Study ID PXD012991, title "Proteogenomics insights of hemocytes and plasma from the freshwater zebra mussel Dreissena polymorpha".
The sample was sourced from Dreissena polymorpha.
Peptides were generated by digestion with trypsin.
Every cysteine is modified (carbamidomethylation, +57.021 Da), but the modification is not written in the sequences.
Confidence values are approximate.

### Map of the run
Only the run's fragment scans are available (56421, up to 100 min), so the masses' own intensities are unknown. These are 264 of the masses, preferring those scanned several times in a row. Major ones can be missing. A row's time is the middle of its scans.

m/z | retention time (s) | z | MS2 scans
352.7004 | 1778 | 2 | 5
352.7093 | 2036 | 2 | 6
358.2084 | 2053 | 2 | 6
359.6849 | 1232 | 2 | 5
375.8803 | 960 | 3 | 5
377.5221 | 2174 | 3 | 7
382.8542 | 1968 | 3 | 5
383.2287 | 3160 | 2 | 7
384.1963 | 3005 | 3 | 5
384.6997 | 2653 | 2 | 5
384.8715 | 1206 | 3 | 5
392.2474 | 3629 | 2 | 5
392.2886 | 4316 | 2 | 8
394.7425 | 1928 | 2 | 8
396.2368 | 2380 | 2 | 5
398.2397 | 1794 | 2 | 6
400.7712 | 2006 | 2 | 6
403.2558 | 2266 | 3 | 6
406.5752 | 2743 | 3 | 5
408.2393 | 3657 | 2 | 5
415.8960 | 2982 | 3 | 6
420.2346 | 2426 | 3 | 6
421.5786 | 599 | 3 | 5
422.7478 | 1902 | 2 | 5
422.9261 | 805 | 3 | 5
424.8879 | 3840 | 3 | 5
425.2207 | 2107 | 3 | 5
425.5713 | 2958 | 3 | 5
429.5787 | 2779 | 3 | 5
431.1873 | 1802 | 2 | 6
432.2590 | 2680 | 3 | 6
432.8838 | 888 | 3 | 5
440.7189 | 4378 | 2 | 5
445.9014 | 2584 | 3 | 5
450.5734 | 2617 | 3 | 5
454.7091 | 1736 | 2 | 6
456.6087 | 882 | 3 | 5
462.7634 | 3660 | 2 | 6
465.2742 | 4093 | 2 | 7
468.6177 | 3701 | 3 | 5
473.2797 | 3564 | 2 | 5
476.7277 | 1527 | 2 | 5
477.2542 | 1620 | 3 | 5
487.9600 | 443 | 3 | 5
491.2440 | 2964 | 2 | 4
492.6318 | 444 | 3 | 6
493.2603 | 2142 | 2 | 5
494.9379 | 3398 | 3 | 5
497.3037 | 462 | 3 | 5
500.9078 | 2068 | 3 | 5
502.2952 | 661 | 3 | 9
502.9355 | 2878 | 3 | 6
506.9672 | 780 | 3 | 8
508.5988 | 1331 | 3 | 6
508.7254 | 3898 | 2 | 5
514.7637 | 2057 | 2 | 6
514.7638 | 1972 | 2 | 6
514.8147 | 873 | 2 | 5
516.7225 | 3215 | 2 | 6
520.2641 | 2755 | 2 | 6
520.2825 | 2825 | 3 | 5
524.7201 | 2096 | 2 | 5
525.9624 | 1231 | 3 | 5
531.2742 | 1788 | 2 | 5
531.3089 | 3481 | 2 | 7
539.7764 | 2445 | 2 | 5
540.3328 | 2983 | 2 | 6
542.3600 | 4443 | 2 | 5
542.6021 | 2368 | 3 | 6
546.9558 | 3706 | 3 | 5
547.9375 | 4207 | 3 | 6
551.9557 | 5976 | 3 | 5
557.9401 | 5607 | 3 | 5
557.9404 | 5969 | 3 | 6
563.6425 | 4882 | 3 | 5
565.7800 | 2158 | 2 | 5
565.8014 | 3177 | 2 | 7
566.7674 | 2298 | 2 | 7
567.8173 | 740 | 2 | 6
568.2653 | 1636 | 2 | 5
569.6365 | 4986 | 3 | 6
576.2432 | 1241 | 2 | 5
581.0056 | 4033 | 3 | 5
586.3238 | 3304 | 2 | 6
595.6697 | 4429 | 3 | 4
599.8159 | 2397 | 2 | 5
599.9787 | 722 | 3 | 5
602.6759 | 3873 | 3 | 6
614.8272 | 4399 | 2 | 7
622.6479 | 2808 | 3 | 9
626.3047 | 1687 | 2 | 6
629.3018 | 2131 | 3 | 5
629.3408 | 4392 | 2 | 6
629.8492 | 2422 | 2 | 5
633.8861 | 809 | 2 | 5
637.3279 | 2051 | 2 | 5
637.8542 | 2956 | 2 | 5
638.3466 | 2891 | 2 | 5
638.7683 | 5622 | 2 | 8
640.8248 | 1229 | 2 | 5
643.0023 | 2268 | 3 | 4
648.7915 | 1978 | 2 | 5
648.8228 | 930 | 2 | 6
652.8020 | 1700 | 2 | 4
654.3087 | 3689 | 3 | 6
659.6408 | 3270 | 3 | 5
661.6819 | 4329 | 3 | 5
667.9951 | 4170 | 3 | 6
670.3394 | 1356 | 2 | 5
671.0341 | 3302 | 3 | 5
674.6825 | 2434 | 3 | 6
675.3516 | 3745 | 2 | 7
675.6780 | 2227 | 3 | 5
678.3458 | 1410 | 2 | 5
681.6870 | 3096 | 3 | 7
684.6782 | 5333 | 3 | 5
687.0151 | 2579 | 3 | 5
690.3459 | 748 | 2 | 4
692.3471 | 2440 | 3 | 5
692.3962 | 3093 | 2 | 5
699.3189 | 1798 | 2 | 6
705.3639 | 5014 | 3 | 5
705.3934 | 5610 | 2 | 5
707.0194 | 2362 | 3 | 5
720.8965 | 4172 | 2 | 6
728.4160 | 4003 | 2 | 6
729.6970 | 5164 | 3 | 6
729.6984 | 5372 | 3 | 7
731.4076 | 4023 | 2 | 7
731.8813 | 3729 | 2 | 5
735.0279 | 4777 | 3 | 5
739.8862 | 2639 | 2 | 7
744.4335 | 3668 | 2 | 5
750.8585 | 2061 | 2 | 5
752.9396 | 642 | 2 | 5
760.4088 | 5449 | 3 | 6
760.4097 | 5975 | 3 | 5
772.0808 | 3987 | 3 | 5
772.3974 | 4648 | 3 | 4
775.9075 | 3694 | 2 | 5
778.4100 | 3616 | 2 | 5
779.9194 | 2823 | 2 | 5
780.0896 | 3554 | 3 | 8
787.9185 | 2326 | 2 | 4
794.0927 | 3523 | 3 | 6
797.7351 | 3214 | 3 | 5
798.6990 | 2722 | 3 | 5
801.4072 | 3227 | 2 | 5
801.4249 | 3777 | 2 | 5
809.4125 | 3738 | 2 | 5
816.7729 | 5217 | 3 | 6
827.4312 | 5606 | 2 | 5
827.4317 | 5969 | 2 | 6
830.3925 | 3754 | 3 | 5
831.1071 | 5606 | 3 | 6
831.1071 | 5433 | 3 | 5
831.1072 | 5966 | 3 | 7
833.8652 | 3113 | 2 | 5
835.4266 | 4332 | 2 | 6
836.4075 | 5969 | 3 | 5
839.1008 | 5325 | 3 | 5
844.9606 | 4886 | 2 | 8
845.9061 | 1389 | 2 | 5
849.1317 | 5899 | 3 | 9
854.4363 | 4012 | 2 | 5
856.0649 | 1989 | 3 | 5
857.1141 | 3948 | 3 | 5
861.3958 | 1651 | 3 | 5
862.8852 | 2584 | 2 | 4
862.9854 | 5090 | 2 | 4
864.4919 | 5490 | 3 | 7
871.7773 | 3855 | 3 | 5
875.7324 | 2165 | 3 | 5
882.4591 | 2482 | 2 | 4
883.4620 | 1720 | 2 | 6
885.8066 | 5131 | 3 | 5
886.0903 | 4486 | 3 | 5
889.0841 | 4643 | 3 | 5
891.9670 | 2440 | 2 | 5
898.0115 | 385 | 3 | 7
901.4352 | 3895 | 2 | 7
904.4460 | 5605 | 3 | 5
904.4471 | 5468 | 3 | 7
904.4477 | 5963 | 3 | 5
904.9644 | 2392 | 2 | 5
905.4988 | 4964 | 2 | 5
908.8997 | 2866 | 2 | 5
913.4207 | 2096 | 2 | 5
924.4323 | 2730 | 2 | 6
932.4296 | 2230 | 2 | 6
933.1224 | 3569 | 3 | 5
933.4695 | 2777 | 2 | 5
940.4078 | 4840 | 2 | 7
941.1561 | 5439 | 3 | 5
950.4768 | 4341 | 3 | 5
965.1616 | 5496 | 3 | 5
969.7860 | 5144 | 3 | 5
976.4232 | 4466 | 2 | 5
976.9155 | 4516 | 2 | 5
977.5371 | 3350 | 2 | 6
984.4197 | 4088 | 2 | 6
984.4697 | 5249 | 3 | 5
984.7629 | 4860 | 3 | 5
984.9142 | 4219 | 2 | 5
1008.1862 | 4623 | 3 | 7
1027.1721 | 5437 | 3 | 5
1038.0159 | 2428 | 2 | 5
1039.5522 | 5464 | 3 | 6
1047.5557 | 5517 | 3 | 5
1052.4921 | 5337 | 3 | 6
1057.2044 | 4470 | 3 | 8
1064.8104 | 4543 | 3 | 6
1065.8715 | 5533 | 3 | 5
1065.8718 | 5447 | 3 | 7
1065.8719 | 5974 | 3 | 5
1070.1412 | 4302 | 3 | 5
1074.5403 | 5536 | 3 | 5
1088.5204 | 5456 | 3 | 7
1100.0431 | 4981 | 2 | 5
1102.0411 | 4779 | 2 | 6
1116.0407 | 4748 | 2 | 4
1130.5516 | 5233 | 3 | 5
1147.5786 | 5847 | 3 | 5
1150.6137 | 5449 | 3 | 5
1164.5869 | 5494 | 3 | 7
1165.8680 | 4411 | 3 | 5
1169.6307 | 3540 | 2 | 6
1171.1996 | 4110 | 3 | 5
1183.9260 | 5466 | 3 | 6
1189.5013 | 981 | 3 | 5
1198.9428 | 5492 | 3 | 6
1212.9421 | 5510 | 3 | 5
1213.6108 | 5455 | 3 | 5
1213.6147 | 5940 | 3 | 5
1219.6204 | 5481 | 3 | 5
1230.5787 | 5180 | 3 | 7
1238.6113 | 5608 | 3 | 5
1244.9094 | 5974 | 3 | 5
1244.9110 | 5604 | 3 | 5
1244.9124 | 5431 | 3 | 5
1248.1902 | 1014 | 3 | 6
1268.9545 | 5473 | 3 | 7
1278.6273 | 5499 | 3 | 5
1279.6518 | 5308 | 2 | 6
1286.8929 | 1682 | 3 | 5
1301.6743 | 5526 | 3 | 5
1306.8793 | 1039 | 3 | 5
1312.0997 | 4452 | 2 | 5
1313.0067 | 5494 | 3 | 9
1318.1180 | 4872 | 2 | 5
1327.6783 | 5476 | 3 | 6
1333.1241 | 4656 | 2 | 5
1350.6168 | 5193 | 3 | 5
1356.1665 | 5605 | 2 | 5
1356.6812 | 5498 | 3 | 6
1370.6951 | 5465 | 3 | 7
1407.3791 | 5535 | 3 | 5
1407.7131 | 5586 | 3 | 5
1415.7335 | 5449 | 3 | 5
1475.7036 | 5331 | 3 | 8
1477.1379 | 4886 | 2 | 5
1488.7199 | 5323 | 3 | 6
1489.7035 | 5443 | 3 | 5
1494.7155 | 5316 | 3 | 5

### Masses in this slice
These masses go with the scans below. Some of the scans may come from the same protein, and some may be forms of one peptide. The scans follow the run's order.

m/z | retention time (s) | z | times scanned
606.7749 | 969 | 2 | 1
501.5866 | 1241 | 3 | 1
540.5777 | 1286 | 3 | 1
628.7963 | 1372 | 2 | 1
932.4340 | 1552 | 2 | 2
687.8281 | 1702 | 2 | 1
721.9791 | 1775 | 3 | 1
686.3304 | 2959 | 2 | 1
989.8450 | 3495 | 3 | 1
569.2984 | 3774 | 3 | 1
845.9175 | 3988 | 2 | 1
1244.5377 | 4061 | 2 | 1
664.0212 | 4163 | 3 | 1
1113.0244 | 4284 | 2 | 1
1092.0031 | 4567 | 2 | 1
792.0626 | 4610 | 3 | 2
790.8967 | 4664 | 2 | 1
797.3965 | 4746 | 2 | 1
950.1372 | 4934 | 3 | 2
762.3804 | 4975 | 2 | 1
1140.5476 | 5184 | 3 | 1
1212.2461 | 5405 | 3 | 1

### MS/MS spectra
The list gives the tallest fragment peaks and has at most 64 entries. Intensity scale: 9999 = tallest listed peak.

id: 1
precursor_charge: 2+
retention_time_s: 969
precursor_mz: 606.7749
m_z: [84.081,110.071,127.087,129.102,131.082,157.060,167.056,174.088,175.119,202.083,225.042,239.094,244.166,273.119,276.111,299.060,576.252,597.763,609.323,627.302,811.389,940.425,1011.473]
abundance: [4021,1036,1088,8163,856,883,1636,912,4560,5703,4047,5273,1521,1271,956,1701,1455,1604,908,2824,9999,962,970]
Assignments: 175.12 is y1 +R, 627.30 is y5, 811.39 is y7 +PS, 940.43 is y8 +E, 1011.47 is y9 +A, 202.08 is b2 +NS, 273.12 is b3 +A, 174.09 is a2, 597.76 is precursor-H2O^2, 110.07 is immonium H
Match: NSAEPSPSMHR
Assignment confidence: near certain
Source protein: Uncharacterized protein (DPMN_170684, A0A9D4IBR5)

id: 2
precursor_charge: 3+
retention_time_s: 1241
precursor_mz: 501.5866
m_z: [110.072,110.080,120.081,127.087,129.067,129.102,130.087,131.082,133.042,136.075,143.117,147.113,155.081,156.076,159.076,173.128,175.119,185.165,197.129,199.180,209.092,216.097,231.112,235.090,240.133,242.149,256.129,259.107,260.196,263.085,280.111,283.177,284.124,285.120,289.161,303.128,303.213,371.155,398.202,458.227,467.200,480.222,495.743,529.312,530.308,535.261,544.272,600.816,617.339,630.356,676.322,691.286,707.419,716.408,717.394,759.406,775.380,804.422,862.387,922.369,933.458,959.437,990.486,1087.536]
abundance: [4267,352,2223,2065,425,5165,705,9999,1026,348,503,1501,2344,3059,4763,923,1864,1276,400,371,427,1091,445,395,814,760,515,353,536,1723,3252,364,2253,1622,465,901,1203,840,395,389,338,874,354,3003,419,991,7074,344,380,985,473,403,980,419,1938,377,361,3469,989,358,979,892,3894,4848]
Assignments: 147.11 is y1 +K, 303.21 is y2 +R, 529.31 is y4 +PE, 630.36 is y5 +T, 717.39 is y6 +S, 804.42 is y7 +S, 933.46 is y8 +E, 990.49 is y9 +G, 495.74 is y9^2, 1087.54 is y10 +P, 544.27 is y10^2, 600.82 is y11^2 +I, 159.08 is b2 +SA, 216.10 is b3 +G, 303.13 is b4 +S, 129.10 is y1-H2O, 130.09 is y1-NH3, 458.23 is y8-H2O^2, 535.26 is y10-H2O^2, 285.12 is b4-H2O, 398.20 is b5-H2O, 131.08 is a2, 127.09 is PG-CO internal, 129.07 is AG internal, 155.08 is PG internal, 284.12 is PGE internal, 371.16 is PGES internal
Match: SAGSIPGESSTPERK
Assignment confidence: near certain
Source protein: RHD domain-containing protein (DPMN_096311, A0A9D4L9H9)

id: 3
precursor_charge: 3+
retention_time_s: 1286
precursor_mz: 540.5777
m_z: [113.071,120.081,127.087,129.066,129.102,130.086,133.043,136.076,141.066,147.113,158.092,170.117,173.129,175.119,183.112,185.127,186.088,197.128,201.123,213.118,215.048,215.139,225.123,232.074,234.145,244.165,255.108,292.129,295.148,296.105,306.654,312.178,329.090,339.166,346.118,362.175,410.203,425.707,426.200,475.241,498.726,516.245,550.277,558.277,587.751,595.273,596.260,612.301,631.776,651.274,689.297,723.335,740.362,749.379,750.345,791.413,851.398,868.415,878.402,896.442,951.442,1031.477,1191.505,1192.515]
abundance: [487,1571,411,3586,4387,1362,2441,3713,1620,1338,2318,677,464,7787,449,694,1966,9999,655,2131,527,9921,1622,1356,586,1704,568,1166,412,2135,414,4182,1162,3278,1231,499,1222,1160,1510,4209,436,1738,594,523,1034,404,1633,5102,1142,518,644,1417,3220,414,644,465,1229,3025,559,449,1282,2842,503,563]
Assignments: none made
Match: none found

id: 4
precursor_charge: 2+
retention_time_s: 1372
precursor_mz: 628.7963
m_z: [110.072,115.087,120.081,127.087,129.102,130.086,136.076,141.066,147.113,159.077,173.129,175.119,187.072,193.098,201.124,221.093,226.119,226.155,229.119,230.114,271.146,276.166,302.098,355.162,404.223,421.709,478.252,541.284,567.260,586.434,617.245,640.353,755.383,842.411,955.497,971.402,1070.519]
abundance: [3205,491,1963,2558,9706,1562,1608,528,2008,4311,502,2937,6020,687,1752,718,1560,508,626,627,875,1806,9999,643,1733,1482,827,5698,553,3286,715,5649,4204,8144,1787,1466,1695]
Assignments: 175.12 is y1 +R, 276.17 is y2 +T, 404.22 is y3 +Q, 541.28 is y4 +H, 640.35 is y5 +V, 755.38 is y6 +D, 842.41 is y7 +S, 421.71 is y7^2, 955.50 is y8 +L, 478.25 is y8^2, 1070.52 is y9 +D, 187.07 is b2 +DA, 302.10 is b3 +D, 617.25 is b6 +LSD, 159.08 is a2, 173.13 is LS-CO internal, 201.12 is LS internal, 229.12 is DL internal, 230.11 is QT internal, 110.07 is immonium H
Match: DADLSDVHQTR
Assignment confidence: near certain
Source protein: GDP-L-fucose synthase (DPMN_046022, A0A9D4D7M2)

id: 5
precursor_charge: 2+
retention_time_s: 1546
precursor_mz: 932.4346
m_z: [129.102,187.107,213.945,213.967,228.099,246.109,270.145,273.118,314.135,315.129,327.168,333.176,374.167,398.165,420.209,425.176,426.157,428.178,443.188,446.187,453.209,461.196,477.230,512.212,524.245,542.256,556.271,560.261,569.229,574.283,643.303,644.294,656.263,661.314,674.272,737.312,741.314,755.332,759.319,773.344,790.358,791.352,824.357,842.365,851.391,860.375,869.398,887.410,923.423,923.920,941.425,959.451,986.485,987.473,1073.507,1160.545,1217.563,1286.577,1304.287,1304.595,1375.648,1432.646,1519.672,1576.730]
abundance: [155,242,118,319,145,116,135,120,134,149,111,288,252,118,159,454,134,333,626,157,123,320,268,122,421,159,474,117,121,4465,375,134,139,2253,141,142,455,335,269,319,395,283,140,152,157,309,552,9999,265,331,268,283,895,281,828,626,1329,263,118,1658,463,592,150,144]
Assignments: none made
Match: not identified

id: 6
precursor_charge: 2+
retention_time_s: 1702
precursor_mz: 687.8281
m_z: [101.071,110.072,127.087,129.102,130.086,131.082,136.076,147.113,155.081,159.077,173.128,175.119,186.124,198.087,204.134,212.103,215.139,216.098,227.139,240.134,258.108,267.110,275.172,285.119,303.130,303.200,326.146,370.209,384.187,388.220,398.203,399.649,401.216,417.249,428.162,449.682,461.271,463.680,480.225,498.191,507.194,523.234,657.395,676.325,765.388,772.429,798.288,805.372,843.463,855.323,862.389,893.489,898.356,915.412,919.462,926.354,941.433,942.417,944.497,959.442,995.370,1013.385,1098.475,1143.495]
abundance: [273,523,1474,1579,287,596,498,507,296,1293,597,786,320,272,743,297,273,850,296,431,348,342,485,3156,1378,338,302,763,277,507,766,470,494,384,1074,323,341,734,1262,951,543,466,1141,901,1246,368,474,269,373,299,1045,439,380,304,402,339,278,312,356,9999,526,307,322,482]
Against scan 2, the neutral mass is about 128.10 Da lighter. The peaks in common include that scan's b2, b3 and b4. Shifted by that mass: scan 2's y2 to 175.12 (y1 here), y4 to 401.22 (y3 here), y7 to 676.33 (y6 here), y8 to 805.37 (y7 here), y9 to 862.39 (y8 here).
Assignments: 175.12 is y1 +R, 401.22 is y3 +PE, 676.33 is y6 +SST, 805.37 is y7 +E, 862.39 is y8 +G, 959.44 is y9 +P, 480.23 is y9^2, 159.08 is b2 +SA, 216.10 is b3 +G, 303.13 is b4 +S, 384.19 is y3-NH3, 941.43 is y9-H2O, 942.42 is y9-NH3, 198.09 is b3-H2O, 285.12 is b4-H2O, 398.20 is b5-H2O, 131.08 is a2, 127.09 is PG-CO internal, 155.08 is PG internal
Match: SAGSIPGESSTPER
Assignment confidence: near certain
Source protein: RHD domain-containing protein (DPMN_096311, A0A9D4L9H9)

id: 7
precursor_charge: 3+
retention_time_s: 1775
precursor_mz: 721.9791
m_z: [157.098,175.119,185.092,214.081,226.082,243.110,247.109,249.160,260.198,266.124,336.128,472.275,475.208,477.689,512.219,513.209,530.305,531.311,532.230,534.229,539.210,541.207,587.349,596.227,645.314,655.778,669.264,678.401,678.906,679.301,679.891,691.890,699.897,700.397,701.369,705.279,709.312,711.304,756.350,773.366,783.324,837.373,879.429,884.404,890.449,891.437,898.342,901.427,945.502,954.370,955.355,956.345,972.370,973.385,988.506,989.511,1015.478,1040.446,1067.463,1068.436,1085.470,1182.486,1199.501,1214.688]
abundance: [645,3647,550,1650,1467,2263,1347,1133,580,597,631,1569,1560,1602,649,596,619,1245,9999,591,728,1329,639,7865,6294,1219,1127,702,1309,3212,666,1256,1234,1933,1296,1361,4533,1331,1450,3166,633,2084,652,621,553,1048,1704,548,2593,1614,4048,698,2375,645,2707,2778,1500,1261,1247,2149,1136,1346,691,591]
Assignments: 175.12 is y1 +R, 539.21 is y4 +GCM[Oxidation], 596.23 is y5 +G, 709.31 is y6 +L, 837.37 is y7 +Q, 972.37 is b8, 1085.47 is b9 +I, 1199.50 is b10 +N, 475.21 is y4-CH4SO, 532.23 is y5-CH4SO, 645.31 is y6-CH4SO, 901.43 is y8-CH4SO, 1015.48 is y9-CH4SO, 541.21 is b4-NH3, 669.26 is b5-NH3, 898.34 is b7-NH3, 954.37 is b8-H2O, 955.36 is b8-NH3, 477.69 is b8-H2O^2, 1067.46 is b9-H2O, 1068.44 is b9-NH3, 534.23 is b9-H2O^2, 1182.49 is b10-NH3, 655.78 is b11-NH3^2
Match: QYEHQNDGINQQLGGCM[Oxidation]R
Assignment confidence: very likely
Source protein: L-type lectin-like domain-containing protein (DPMN_140559, A0A9D4JGT0)

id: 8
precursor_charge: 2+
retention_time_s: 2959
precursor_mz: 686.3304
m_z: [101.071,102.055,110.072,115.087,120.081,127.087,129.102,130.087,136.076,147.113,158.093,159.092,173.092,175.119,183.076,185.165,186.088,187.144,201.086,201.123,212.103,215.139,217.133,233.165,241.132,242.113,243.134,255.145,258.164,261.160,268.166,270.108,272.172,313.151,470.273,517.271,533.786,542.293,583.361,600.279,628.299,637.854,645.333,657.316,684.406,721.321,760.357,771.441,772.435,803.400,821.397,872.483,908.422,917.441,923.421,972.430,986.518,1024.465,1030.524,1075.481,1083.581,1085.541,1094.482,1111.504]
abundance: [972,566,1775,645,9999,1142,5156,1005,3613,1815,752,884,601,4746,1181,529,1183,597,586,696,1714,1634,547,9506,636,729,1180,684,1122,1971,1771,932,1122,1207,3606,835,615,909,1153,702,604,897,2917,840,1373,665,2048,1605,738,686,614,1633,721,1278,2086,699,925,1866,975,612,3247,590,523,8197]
Assignments: 175.12 is y1 +R, 517.27 is y4 +LND, 645.33 is y5 +Q, 760.36 is y6 +D, 923.42 is y7 +Y, 1024.47 is y8 +T, 1111.50 is y9 +S, 261.16 is b2 +FI, 158.09 is y1-NH3, 628.30 is y5-NH3, 1094.48 is y9-NH3, 233.17 is a2, 201.12 is IS internal, 101.07 is immonium Q, 120.08 is immonium F, 136.08 is immonium Y
Match: FISTYDQLNDR
Assignment confidence: near certain
Source protein: Uncharacterized protein (DPMN_074973, A0A9D3YJI1)

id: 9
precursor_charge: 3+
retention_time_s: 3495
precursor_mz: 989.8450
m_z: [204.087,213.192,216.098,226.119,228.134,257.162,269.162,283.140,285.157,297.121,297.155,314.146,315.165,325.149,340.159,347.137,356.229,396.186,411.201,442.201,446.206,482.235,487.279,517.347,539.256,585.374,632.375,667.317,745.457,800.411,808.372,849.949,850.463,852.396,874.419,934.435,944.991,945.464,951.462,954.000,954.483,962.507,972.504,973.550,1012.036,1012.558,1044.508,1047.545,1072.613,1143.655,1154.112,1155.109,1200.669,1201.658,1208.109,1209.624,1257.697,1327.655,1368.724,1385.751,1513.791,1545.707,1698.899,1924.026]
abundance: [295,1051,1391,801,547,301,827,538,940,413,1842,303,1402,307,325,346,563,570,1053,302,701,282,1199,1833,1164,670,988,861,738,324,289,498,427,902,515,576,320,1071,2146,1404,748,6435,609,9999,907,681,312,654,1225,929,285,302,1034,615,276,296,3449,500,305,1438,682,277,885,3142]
Assignments: 517.35 is y4, 632.38 is y5 +D, 745.46 is y6 +I, 973.55 is y8 +PM, 487.28 is y8^2, 1072.61 is y9 +V, 1143.66 is y10 +A, 1200.67 is y11 +G, 1257.70 is y12 +G, 1385.75 is y13 +Q, 1513.79 is y14 +Q, 1698.90 is y17 +GGA, 849.95 is y17^2, 1924.03 is y19 +PQ, 962.51 is y19^2, 1012.04 is y20^2 +V, 1047.55 is y21^2 +A, 1154.11 is y24^2 +GGV, 315.17 is b3 +VSQ, 446.21 is b4 +M, 874.42 is b9, 945.46 is b10 +A, 1044.51 is b11 +V, 1368.72 is y13-NH3, 954.00 is y19-NH3^2, 1209.62 is y25-NH3^2, 297.16 is b3-H2O, 216.10 is SQ internal, 226.12 is PQ internal, 228.13 is GVA internal, 283.14 is PQG internal, 285.16 is GGVA internal, 314.15 is QQG internal, 340.16 is PQGG internal, 347.14 is SQM internal, 411.20 is PQGGA internal, 539.26 is PQGGAQ internal
Match: VSQMSQGGVAVPQGGAQQGGAVPMIDTIKR
Assignment confidence: near certain
Source protein: L-type lectin-like domain-containing protein (DPMN_140559, A0A9D4JGT0)

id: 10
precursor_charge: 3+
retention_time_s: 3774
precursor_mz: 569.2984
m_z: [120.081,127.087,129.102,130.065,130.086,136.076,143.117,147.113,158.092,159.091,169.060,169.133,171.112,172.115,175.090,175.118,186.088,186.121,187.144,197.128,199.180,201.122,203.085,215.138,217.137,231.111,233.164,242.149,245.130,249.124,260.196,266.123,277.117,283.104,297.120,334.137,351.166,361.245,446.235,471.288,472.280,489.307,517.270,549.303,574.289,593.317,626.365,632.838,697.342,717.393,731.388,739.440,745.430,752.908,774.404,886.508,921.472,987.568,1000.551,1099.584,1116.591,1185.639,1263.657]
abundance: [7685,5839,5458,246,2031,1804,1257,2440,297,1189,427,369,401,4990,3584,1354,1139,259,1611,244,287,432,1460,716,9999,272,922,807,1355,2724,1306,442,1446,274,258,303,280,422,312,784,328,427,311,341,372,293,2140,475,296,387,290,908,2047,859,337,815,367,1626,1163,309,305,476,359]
Assignments: 147.11 is y1 +K, 260.20 is y2 +L, 361.25 is y3 +T, 489.31 is y4 +Q, 626.37 is y5 +H, 739.44 is y6 +I, 886.51 is y7 +F, 1000.55 is y8 +N, 1185.64 is y10 +GQ, 593.32 is y10^2, 731.39 is y12^2 +FE, 245.13 is b2 +MI, 129.10 is y1-H2O, 130.09 is y1-NH3, 471.29 is y4-H2O, 472.28 is y4-NH3, 217.14 is a2, 334.14 is FEG internal, 120.08 is immonium F
Match: MIFEGQNFIHQTLK
Assignment confidence: near certain
Source protein: L-type lectin-like domain-containing protein (DPMN_140559, A0A9D4JGT0)

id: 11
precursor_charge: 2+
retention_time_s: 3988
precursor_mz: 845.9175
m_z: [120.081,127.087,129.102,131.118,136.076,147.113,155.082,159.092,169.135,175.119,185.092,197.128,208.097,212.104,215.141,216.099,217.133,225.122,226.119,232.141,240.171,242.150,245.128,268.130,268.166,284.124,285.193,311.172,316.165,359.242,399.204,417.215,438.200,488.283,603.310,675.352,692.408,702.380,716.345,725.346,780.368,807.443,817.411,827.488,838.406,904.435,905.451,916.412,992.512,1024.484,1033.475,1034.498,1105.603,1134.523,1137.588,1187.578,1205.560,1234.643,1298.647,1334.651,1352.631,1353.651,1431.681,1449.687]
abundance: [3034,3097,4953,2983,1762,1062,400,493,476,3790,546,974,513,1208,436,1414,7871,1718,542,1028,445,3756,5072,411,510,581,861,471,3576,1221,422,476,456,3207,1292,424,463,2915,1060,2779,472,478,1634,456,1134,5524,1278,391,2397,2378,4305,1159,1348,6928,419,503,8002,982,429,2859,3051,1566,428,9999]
Assignments: 175.12 is y1 +R, 359.24 is y3 +AL, 488.28 is y4 +E, 603.31 is y5 +D, 702.38 is y6 +V, 817.41 is y7 +D, 904.44 is y8 +S, 1033.48 is y9 +E, 1134.52 is y10 +T, 1205.56 is y11 +A, 1352.63 is y12 +F, 1449.69 is y13 +P, 725.35 is y13^2, 242.15 is b2 +LQ, 1431.68 is y13-H2O, 716.35 is y13-H2O^2, 780.37 is y14-H2O^2, 225.12 is b2-NH3, 217.13 is PF-CO internal, 226.12 is QP internal, 245.13 is PF internal, 316.17 is PFA internal, 417.22 is PFAT internal, 120.08 is immonium F
Match: LQPFATESDVDEALR
Assignment confidence: near certain
Source protein: MCM5 C-terminal domain-containing protein (DPMN_086943, A0A9D4QVX7)

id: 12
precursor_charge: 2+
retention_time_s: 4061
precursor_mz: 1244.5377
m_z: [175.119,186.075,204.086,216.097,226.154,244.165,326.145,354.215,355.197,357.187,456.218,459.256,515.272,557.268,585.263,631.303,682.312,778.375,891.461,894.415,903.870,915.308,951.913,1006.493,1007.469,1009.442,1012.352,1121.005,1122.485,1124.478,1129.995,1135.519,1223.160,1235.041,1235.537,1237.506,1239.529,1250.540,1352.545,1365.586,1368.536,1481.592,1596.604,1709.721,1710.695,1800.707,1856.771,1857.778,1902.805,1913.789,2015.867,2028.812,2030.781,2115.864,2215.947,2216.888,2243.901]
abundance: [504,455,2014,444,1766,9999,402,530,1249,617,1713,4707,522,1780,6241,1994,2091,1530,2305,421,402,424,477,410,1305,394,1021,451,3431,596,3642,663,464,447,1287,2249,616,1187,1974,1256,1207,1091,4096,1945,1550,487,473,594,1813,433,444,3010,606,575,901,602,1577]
Assignments: none made
Match: not identified

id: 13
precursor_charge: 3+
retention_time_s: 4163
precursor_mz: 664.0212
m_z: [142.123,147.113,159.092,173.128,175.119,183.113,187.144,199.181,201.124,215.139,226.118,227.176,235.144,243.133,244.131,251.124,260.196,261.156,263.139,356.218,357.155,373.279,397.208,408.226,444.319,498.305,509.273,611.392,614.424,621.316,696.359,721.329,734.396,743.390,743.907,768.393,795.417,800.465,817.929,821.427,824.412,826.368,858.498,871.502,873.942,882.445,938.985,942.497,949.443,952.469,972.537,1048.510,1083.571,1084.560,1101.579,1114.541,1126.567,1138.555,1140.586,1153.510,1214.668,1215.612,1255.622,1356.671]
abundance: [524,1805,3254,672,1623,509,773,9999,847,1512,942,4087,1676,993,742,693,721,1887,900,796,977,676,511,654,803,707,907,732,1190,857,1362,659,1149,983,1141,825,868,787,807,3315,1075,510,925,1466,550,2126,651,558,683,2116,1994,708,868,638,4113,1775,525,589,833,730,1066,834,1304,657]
Assignments: 147.11 is y1 +K, 261.16 is y2 +N, 408.23 is y3 +F, 509.27 is y4 +T, 826.37 is y7 +SDD, 1153.51 is y10 +PET, 768.39 is y13^2 +IRI, 817.93 is y14^2 +V, 882.45 is y15^2 +E, 938.99 is y16^2 +L, 227.18 is b2 +LL, 356.22 is b3 +E, 244.13 is y2-NH3, 721.33 is y6-H2O, 873.94 is y15-NH3^2, 199.18 is a2, 498.31 is EVIR internal
Match: LLEVIRIPETSDDTFNK
Assignment confidence: near certain
Source protein: Hydroxyacyl-coenzyme A dehydrogenase, mitochondrial (DPMN_035721, A0A9D4RN86)

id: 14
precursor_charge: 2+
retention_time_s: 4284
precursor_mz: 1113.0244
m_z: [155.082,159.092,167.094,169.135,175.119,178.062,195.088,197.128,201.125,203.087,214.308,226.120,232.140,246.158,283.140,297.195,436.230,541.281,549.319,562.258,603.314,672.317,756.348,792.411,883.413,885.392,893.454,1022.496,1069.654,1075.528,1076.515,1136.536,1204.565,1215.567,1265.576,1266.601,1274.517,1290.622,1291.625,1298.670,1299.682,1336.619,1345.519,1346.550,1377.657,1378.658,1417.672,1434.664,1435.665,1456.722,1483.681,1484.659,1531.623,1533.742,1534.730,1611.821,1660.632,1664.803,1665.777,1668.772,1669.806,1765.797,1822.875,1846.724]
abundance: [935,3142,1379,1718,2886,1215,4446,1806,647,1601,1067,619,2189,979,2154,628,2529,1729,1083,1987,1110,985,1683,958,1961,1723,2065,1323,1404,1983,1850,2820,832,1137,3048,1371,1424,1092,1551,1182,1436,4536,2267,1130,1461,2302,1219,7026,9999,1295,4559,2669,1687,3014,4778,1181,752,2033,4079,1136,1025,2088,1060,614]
Assignments: 175.12 is y1 +R, 436.23 is y3 +NF, 549.32 is y4 +I, 792.41 is y6 +NE, 893.45 is y7 +T, 1022.50 is y8 +E, 1136.54 is y9 +N, 1265.58 is y10 +E, 1336.62 is y11 +A, 1483.68 is y12 +F, 1668.77 is y14 +GQ, 1765.80 is y15 +P, 883.41 is y15^2, 203.09 is b2 +AM, 283.14 is PGQ internal
Match: AMLSGPGQFAENETNEINFR
Assignment confidence: very likely
Source protein: Elongin-C (DPMN_082911, A0A9D4BAK8)

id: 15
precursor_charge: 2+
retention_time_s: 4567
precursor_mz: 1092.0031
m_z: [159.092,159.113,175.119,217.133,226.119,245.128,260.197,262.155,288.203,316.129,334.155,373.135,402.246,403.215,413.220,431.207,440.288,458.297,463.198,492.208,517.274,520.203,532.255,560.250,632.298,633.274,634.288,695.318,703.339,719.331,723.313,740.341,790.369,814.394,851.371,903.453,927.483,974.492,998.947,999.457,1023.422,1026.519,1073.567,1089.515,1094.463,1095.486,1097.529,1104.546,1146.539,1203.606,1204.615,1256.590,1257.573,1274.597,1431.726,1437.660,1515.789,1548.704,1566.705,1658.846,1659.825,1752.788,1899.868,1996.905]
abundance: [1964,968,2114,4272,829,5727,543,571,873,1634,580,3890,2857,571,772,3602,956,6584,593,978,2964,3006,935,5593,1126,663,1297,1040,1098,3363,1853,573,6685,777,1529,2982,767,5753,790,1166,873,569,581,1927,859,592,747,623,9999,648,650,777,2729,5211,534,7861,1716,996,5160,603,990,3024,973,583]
Assignments: 175.12 is y1 +R, 288.20 is y2 +I, 402.25 is y3 +N, 517.27 is y4 +D, 632.30 is y5 +D, 719.33 is y6 +S, 790.37 is y7 +A, 903.45 is y8 +I, 974.49 is y9 +A, 1089.52 is y10 +D, 1146.54 is y11 +G, 1274.60 is y12 +Q, 1437.66 is y13 +Y, 1566.71 is y14 +E, 1752.79 is y15 +W, 1996.91 is y17 +PF, 998.95 is y17^2, 1256.59 is y12-H2O, 1257.57 is y12-NH3, 1548.70 is y14-H2O, 413.22 is b4-H2O, 159.11 is a2, 217.13 is PF-CO internal, 245.13 is PF internal, 316.13 is WE internal, 334.16 is FW internal, 431.21 is PFW internal, 463.20 is FWE internal, 560.25 is PFWE internal, 723.31 is PFWEY internal, 851.37 is PFWEYQ internal, 159.09 is immonium W, 999.46 is y17^2 M+1
Match: SVPFWEYQGDAIASDDNIR
Assignment confidence: near certain
Source protein: L-type lectin-like domain-containing protein (DPMN_140559, A0A9D4JGT0)

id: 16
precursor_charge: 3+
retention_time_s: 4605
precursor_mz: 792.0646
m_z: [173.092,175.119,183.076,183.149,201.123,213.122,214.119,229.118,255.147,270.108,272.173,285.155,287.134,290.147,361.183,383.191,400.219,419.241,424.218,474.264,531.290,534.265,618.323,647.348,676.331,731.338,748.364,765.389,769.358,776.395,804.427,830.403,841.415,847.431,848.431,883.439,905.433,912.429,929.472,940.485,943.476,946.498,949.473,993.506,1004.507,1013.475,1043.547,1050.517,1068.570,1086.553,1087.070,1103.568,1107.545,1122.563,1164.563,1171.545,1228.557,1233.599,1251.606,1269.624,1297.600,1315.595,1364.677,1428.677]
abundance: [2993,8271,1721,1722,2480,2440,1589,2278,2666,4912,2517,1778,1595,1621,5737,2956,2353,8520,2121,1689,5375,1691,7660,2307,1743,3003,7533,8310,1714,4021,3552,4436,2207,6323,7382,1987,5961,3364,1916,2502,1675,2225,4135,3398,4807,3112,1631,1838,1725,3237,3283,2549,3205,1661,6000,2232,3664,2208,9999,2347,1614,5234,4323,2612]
Assignments: none made
Match: no confident match

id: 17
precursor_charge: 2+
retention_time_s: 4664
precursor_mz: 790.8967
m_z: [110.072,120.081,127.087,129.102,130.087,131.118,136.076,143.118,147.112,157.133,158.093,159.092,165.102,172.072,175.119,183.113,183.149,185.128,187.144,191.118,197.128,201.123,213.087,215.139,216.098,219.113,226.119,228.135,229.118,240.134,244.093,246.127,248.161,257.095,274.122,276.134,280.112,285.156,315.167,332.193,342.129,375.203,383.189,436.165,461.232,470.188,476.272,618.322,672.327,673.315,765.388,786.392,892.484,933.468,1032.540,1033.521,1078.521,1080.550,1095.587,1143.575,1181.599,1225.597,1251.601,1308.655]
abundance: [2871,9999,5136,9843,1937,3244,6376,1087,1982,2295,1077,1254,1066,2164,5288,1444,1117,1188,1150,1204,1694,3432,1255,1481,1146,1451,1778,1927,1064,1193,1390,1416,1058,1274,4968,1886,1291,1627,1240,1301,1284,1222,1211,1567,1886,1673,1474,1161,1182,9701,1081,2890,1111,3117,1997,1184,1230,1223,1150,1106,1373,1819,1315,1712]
Assignments: 147.11 is y1 +K, 332.19 is y3 +QG, 461.23 is y4 +E, 673.32 is y6 +PD, 786.39 is y7 +L, 933.47 is y8 +F, 1032.54 is y9 +V, 274.12 is b2 +LC, 129.10 is y1-H2O, 130.09 is y1-NH3, 315.17 is y3-NH3, 1143.58 is y10-NH3, 246.13 is a2, 342.13 is PDE internal, 375.20 is FQV internal, 436.17 is CFQ internal, 470.19 is PDEQ internal, 120.08 is immonium F
Match: LCFQVFLPDEQGK
Assignment confidence: near certain
Source protein: RHD domain-containing protein (DPMN_096311, A0A9D4L9H9)

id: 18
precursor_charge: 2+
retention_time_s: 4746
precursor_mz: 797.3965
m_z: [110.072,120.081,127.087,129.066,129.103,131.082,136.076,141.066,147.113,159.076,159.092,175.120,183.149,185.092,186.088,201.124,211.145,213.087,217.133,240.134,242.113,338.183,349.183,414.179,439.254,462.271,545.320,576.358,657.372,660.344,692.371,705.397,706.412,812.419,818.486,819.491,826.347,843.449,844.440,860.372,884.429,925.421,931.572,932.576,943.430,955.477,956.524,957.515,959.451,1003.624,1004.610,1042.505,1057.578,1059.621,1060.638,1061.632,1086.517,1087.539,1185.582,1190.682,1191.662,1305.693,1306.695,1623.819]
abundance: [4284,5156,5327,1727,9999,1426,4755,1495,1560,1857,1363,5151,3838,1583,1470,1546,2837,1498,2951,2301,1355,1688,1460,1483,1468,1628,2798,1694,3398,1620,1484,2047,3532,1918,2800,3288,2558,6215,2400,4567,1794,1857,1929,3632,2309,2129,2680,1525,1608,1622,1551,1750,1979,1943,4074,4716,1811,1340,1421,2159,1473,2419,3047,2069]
Assignments: 175.12 is y1 +R, 657.37 is y7, 843.45 is y8 +W, 956.52 is y9 +I, 1057.58 is y10 +T, 660.34 is y12^2 +DF, 120.08 is immonium F, 159.09 is immonium W
Match: DGTDFTIWGSGAPLR as its M+1 isotope
Assignment confidence: likely
Source protein: GDP-L-fucose synthase (DPMN_046022, A0A9D4D7M2), if the peptide is right

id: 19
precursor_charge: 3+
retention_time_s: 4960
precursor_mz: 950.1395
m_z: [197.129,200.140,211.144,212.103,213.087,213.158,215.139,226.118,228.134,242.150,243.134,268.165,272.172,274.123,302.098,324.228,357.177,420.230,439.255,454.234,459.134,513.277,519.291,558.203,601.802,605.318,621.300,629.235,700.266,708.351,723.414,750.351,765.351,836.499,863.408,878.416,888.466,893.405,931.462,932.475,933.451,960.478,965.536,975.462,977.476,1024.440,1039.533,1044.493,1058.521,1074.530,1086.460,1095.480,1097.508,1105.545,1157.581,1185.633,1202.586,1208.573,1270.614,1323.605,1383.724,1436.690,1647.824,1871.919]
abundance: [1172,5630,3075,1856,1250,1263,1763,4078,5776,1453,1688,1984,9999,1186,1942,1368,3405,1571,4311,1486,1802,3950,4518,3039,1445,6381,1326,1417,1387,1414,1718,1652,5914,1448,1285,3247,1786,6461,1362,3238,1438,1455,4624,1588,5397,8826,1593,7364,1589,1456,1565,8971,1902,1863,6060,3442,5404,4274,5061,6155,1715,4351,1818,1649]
Assignments: 605.32 is y4, 765.35 is y5 +C, 893.41 is y6 +Q, 1024.44 is y7 +M, 1095.48 is y8 +A, 1208.57 is y9 +L, 1323.61 is y10 +D, 1436.69 is y11 +L, 1871.92 is y15, 228.13 is b2 +NL, 357.18 is b3 +E, 878.42 is b8, 977.48 is b9 +V, 1074.53 is b10 +P, 1202.59 is b11 +Q, 601.80 is b11^2, 200.14 is a2, 197.13 is VP internal, 211.14 is PL internal, 215.14 is LE-CO internal, 226.12 is PQ internal, 243.13 is LE internal, 324.23 is PLL internal, 439.26 is PLLD internal
Match: NLEAANQHVPQPLLDLAMQCPWFR
Assignment confidence: near certain
Source protein: RNA helicase (DPMN_063056, A0A9D4C9S8)

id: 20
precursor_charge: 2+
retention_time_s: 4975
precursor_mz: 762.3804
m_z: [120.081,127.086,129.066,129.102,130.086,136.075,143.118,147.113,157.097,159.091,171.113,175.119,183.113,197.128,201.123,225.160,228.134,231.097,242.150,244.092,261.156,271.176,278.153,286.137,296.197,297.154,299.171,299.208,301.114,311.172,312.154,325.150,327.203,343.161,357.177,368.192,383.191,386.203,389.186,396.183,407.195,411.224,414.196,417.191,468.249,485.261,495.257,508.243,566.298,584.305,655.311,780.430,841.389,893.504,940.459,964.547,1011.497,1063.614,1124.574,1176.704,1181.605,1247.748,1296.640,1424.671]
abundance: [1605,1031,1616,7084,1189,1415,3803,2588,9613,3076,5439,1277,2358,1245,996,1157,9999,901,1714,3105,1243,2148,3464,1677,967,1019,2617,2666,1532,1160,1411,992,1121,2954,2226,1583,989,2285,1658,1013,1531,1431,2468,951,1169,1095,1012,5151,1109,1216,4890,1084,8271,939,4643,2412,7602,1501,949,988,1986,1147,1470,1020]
Assignments: 147.11 is y1 +K, 278.15 is y2 +M, 407.20 is y3 +E, 508.24 is y4 +T, 655.31 is y5 +F, 841.39 is y6 +W, 940.46 is y7 +V, 1011.50 is y8 +A, 1124.57 is y9 +L, 1181.61 is y10 +G, 1296.64 is y11 +D, 157.10 is b2 +VG, 228.13 is b3 +A, 343.16 is b4 +D, 584.31 is b7 +GLA, 130.09 is y1-NH3, 389.19 is y3-H2O, 325.15 is b4-H2O, 495.26 is b6-H2O, 566.30 is b7-H2O, 129.10 is a2, 129.07 is GA internal, 231.10 is TE internal, 242.15 is GLA internal, 244.09 is GAD internal, 286.14 is DGL internal, 301.11 is GADG internal, 357.18 is ADGL internal, 120.08 is immonium F, 159.09 is immonium W
Match: VGADGLAVWFTEMK
Assignment confidence: near certain
Source protein: L-type lectin-like domain-containing protein (DPMN_140559, A0A9D4JGT0)
Further peaks fit a co-eluting peptide: VAGVAGGLVDAEALVALKDYLNK, charge 3, m/z 762.76; its peaks: 171.11 is b2, 261.16 is y2, 327.20 is b4, 893.50 is y7, 964.55 is y8, 1063.61 is y9, 1176.70 is y10

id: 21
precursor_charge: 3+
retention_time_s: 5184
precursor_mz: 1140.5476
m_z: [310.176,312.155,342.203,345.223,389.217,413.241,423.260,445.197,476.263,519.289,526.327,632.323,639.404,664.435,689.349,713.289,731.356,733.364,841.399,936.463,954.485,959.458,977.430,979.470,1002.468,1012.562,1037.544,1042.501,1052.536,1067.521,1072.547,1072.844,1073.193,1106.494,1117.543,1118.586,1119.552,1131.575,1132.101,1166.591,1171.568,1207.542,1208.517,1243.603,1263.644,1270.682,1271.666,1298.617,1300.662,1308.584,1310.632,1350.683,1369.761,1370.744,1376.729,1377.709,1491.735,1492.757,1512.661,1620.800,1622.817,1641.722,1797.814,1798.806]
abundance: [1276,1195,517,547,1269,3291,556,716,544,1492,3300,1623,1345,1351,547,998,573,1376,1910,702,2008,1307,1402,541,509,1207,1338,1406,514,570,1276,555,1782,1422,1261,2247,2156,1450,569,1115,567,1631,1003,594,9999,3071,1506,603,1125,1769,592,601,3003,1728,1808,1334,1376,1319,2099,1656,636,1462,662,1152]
Assignments: 345.22 is y3 +LGR, 476.26 is y4 +M, 733.36 is y6 +QE, 977.43 is y8 +ED, 1106.49 is y9 +E, 1207.54 is y10 +T, 1308.58 is y11 +T, 1512.66 is y13 +GF, 1641.72 is y14 +E, 1797.81 is y16 +GV, 389.22 is b3 +LFQ, 1798.81 is y16 M+1
Match: LFQVSTLDAAMSGNLAGVEGFTTEEDQEMLGR as its M+3 isotope
Assignment confidence: very likely
Source protein: MCM5 C-terminal domain-containing protein (DPMN_086943, A0A9D4QVX7)

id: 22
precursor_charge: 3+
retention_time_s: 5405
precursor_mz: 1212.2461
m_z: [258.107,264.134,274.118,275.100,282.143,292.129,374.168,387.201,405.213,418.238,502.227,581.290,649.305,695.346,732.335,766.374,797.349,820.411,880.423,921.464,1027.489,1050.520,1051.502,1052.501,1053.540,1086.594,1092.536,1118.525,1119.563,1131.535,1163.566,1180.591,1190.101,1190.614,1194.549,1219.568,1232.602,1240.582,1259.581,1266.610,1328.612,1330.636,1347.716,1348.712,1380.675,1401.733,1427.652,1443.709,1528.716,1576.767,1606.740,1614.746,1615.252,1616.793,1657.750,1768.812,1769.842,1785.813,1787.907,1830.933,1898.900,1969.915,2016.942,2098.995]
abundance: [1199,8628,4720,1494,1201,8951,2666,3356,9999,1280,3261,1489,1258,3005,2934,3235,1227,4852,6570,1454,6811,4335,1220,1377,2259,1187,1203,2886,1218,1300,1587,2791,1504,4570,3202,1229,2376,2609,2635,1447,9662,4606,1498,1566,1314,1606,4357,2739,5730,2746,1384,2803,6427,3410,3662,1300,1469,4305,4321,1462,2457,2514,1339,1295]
Assignments: 418.24 is y4, 695.35 is y6 +NY, 766.37 is y7 +A, 880.42 is y8 +N, 1027.49 is y9 +F, 1328.61 is y11 +DW, 1427.65 is y12 +V, 1528.72 is y13 +T, 1657.75 is y14 +E, 1785.81 is y15 +Q, 1898.90 is y16 +I, 1969.92 is y17 +A, 2099.00 is y18 +Q[Deamidated], 1118.53 is y19^2 +H, 1240.58 is y21^2 +PF, 1615.25 is y27^2, 292.13 is b2 +QY, 405.21 is b3 +L, 1768.81 is y15-NH3, 1606.74 is y27-NH3^2, 274.12 is b2-H2O, 275.10 is b2-NH3, 387.20 is b3-H2O, 1380.68 is b11-H2O, 264.13 is a2, 258.11 is QE internal, 374.17 is PEF internal, 502.23 is PEFQ internal
Match: QYLPEFQFTPFHQ[Deamidated]AIQETVDWFNANYATAR as its M+1 isotope
Assignment confidence: very likely
Source protein: GDP-L-fucose synthase (DPMN_046022, A0A9D4D7M2)

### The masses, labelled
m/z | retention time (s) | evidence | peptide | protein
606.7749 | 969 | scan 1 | NSAEPSPSMHR | Uncharacterized protein (A0A9D4IBR5)
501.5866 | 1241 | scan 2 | SAGSIPGESSTPERK | RHD domain-containing protein (A0A9D4L9H9)
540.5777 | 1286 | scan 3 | not assigned | -
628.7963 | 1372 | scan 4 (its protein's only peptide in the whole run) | DADLSDVHQTR | GDP-L-fucose synthase (A0A9D4D7M2) (rests on one peptide)
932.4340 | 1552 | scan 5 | not assigned | -
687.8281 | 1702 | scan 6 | SAGSIPGESSTPER | RHD domain-containing protein (A0A9D4L9H9)
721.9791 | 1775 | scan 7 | QYEHQNDGINQQLGGCM[Oxidation]R | L-type lectin-like domain-containing protein (A0A9D4JGT0)
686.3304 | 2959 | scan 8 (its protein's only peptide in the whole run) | FISTYDQLNDR | Uncharacterized protein (A0A9D3YJI1) (rests on one peptide)
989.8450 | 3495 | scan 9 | VSQMSQGGVAVPQGGAQQGGAVPMIDTIKR | L-type lectin-like domain-containing protein (A0A9D4JGT0)
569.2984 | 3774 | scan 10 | MIFEGQNFIHQTLK | L-type lectin-like domain-containing protein (A0A9D4JGT0)
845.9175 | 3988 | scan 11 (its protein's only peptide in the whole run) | LQPFATESDVDEALR | MCM5 C-terminal domain-containing protein (A0A9D4QVX7) (rests on one peptide)
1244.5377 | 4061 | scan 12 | not assigned | -
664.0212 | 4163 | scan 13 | LLEVIRIPETSDDTFNK | Hydroxyacyl-coenzyme A dehydrogenase, mitochondrial (A0A9D4RN86)
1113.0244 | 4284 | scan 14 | AMLSGPGQFAENETNEINFR | Elongin-C (A0A9D4BAK8)
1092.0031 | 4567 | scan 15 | SVPFWEYQGDAIASDDNIR | L-type lectin-like domain-containing protein (A0A9D4JGT0)
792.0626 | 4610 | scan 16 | not assigned | -
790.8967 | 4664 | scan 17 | LCFQVFLPDEQGK | RHD domain-containing protein (A0A9D4L9H9)
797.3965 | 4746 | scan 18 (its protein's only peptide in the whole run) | DGTDFTIWGSGAPLR as its M+1 isotope (uncertain) | GDP-L-fucose synthase (A0A9D4D7M2), if the peptide is right (rests on one peptide)
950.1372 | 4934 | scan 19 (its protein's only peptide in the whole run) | NLEAANQHVPQPLLDLAMQCPWFR | RNA helicase (A0A9D4C9S8) (rests on one peptide)
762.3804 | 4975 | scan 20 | VGADGLAVWFTEMK | L-type lectin-like domain-containing protein (A0A9D4JGT0)
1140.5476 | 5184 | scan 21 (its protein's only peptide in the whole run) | LFQVSTLDAAMSGNLAGVEGFTTEEDQEMLGR as its M+3 isotope | MCM5 C-terminal domain-containing protein (A0A9D4QVX7) (rests on one peptide)
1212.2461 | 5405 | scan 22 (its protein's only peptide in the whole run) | QYLPEFQFTPFHQ[Deamidated]AIQETVDWFNANYATAR as its M+1 isotope | GDP-L-fucose synthase (A0A9D4D7M2) (rests on one peptide)

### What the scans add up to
- Scans 2, 6 and 17: 3 peptides of RHD domain-containing protein (DPMN_096311, A0A9D4L9H9). These scans cover residues 95-109 and 211-223 of its 643 residues.
- Scans 4 and 22: 2 peptides of GDP-L-fucose synthase (DPMN_046022, A0A9D4D7M2). These scans cover residues 41-51 and 287-316 of its 317 residues. Scan 18 may belong here too.
- Scans 7, 9, 10, 15 and 20: 5 peptides of L-type lectin-like domain-containing protein (DPMN_140559, A0A9D4JGT0). These scans cover residues 41-59, 96-109, 159-176, 316-329 and 349-378 of its 509 residues.
- Scans 11 and 21: 2 peptides of MCM5 C-terminal domain-containing protein (DPMN_086943, A0A9D4QVX7). These scans cover residues 3-49 of its 109 residues.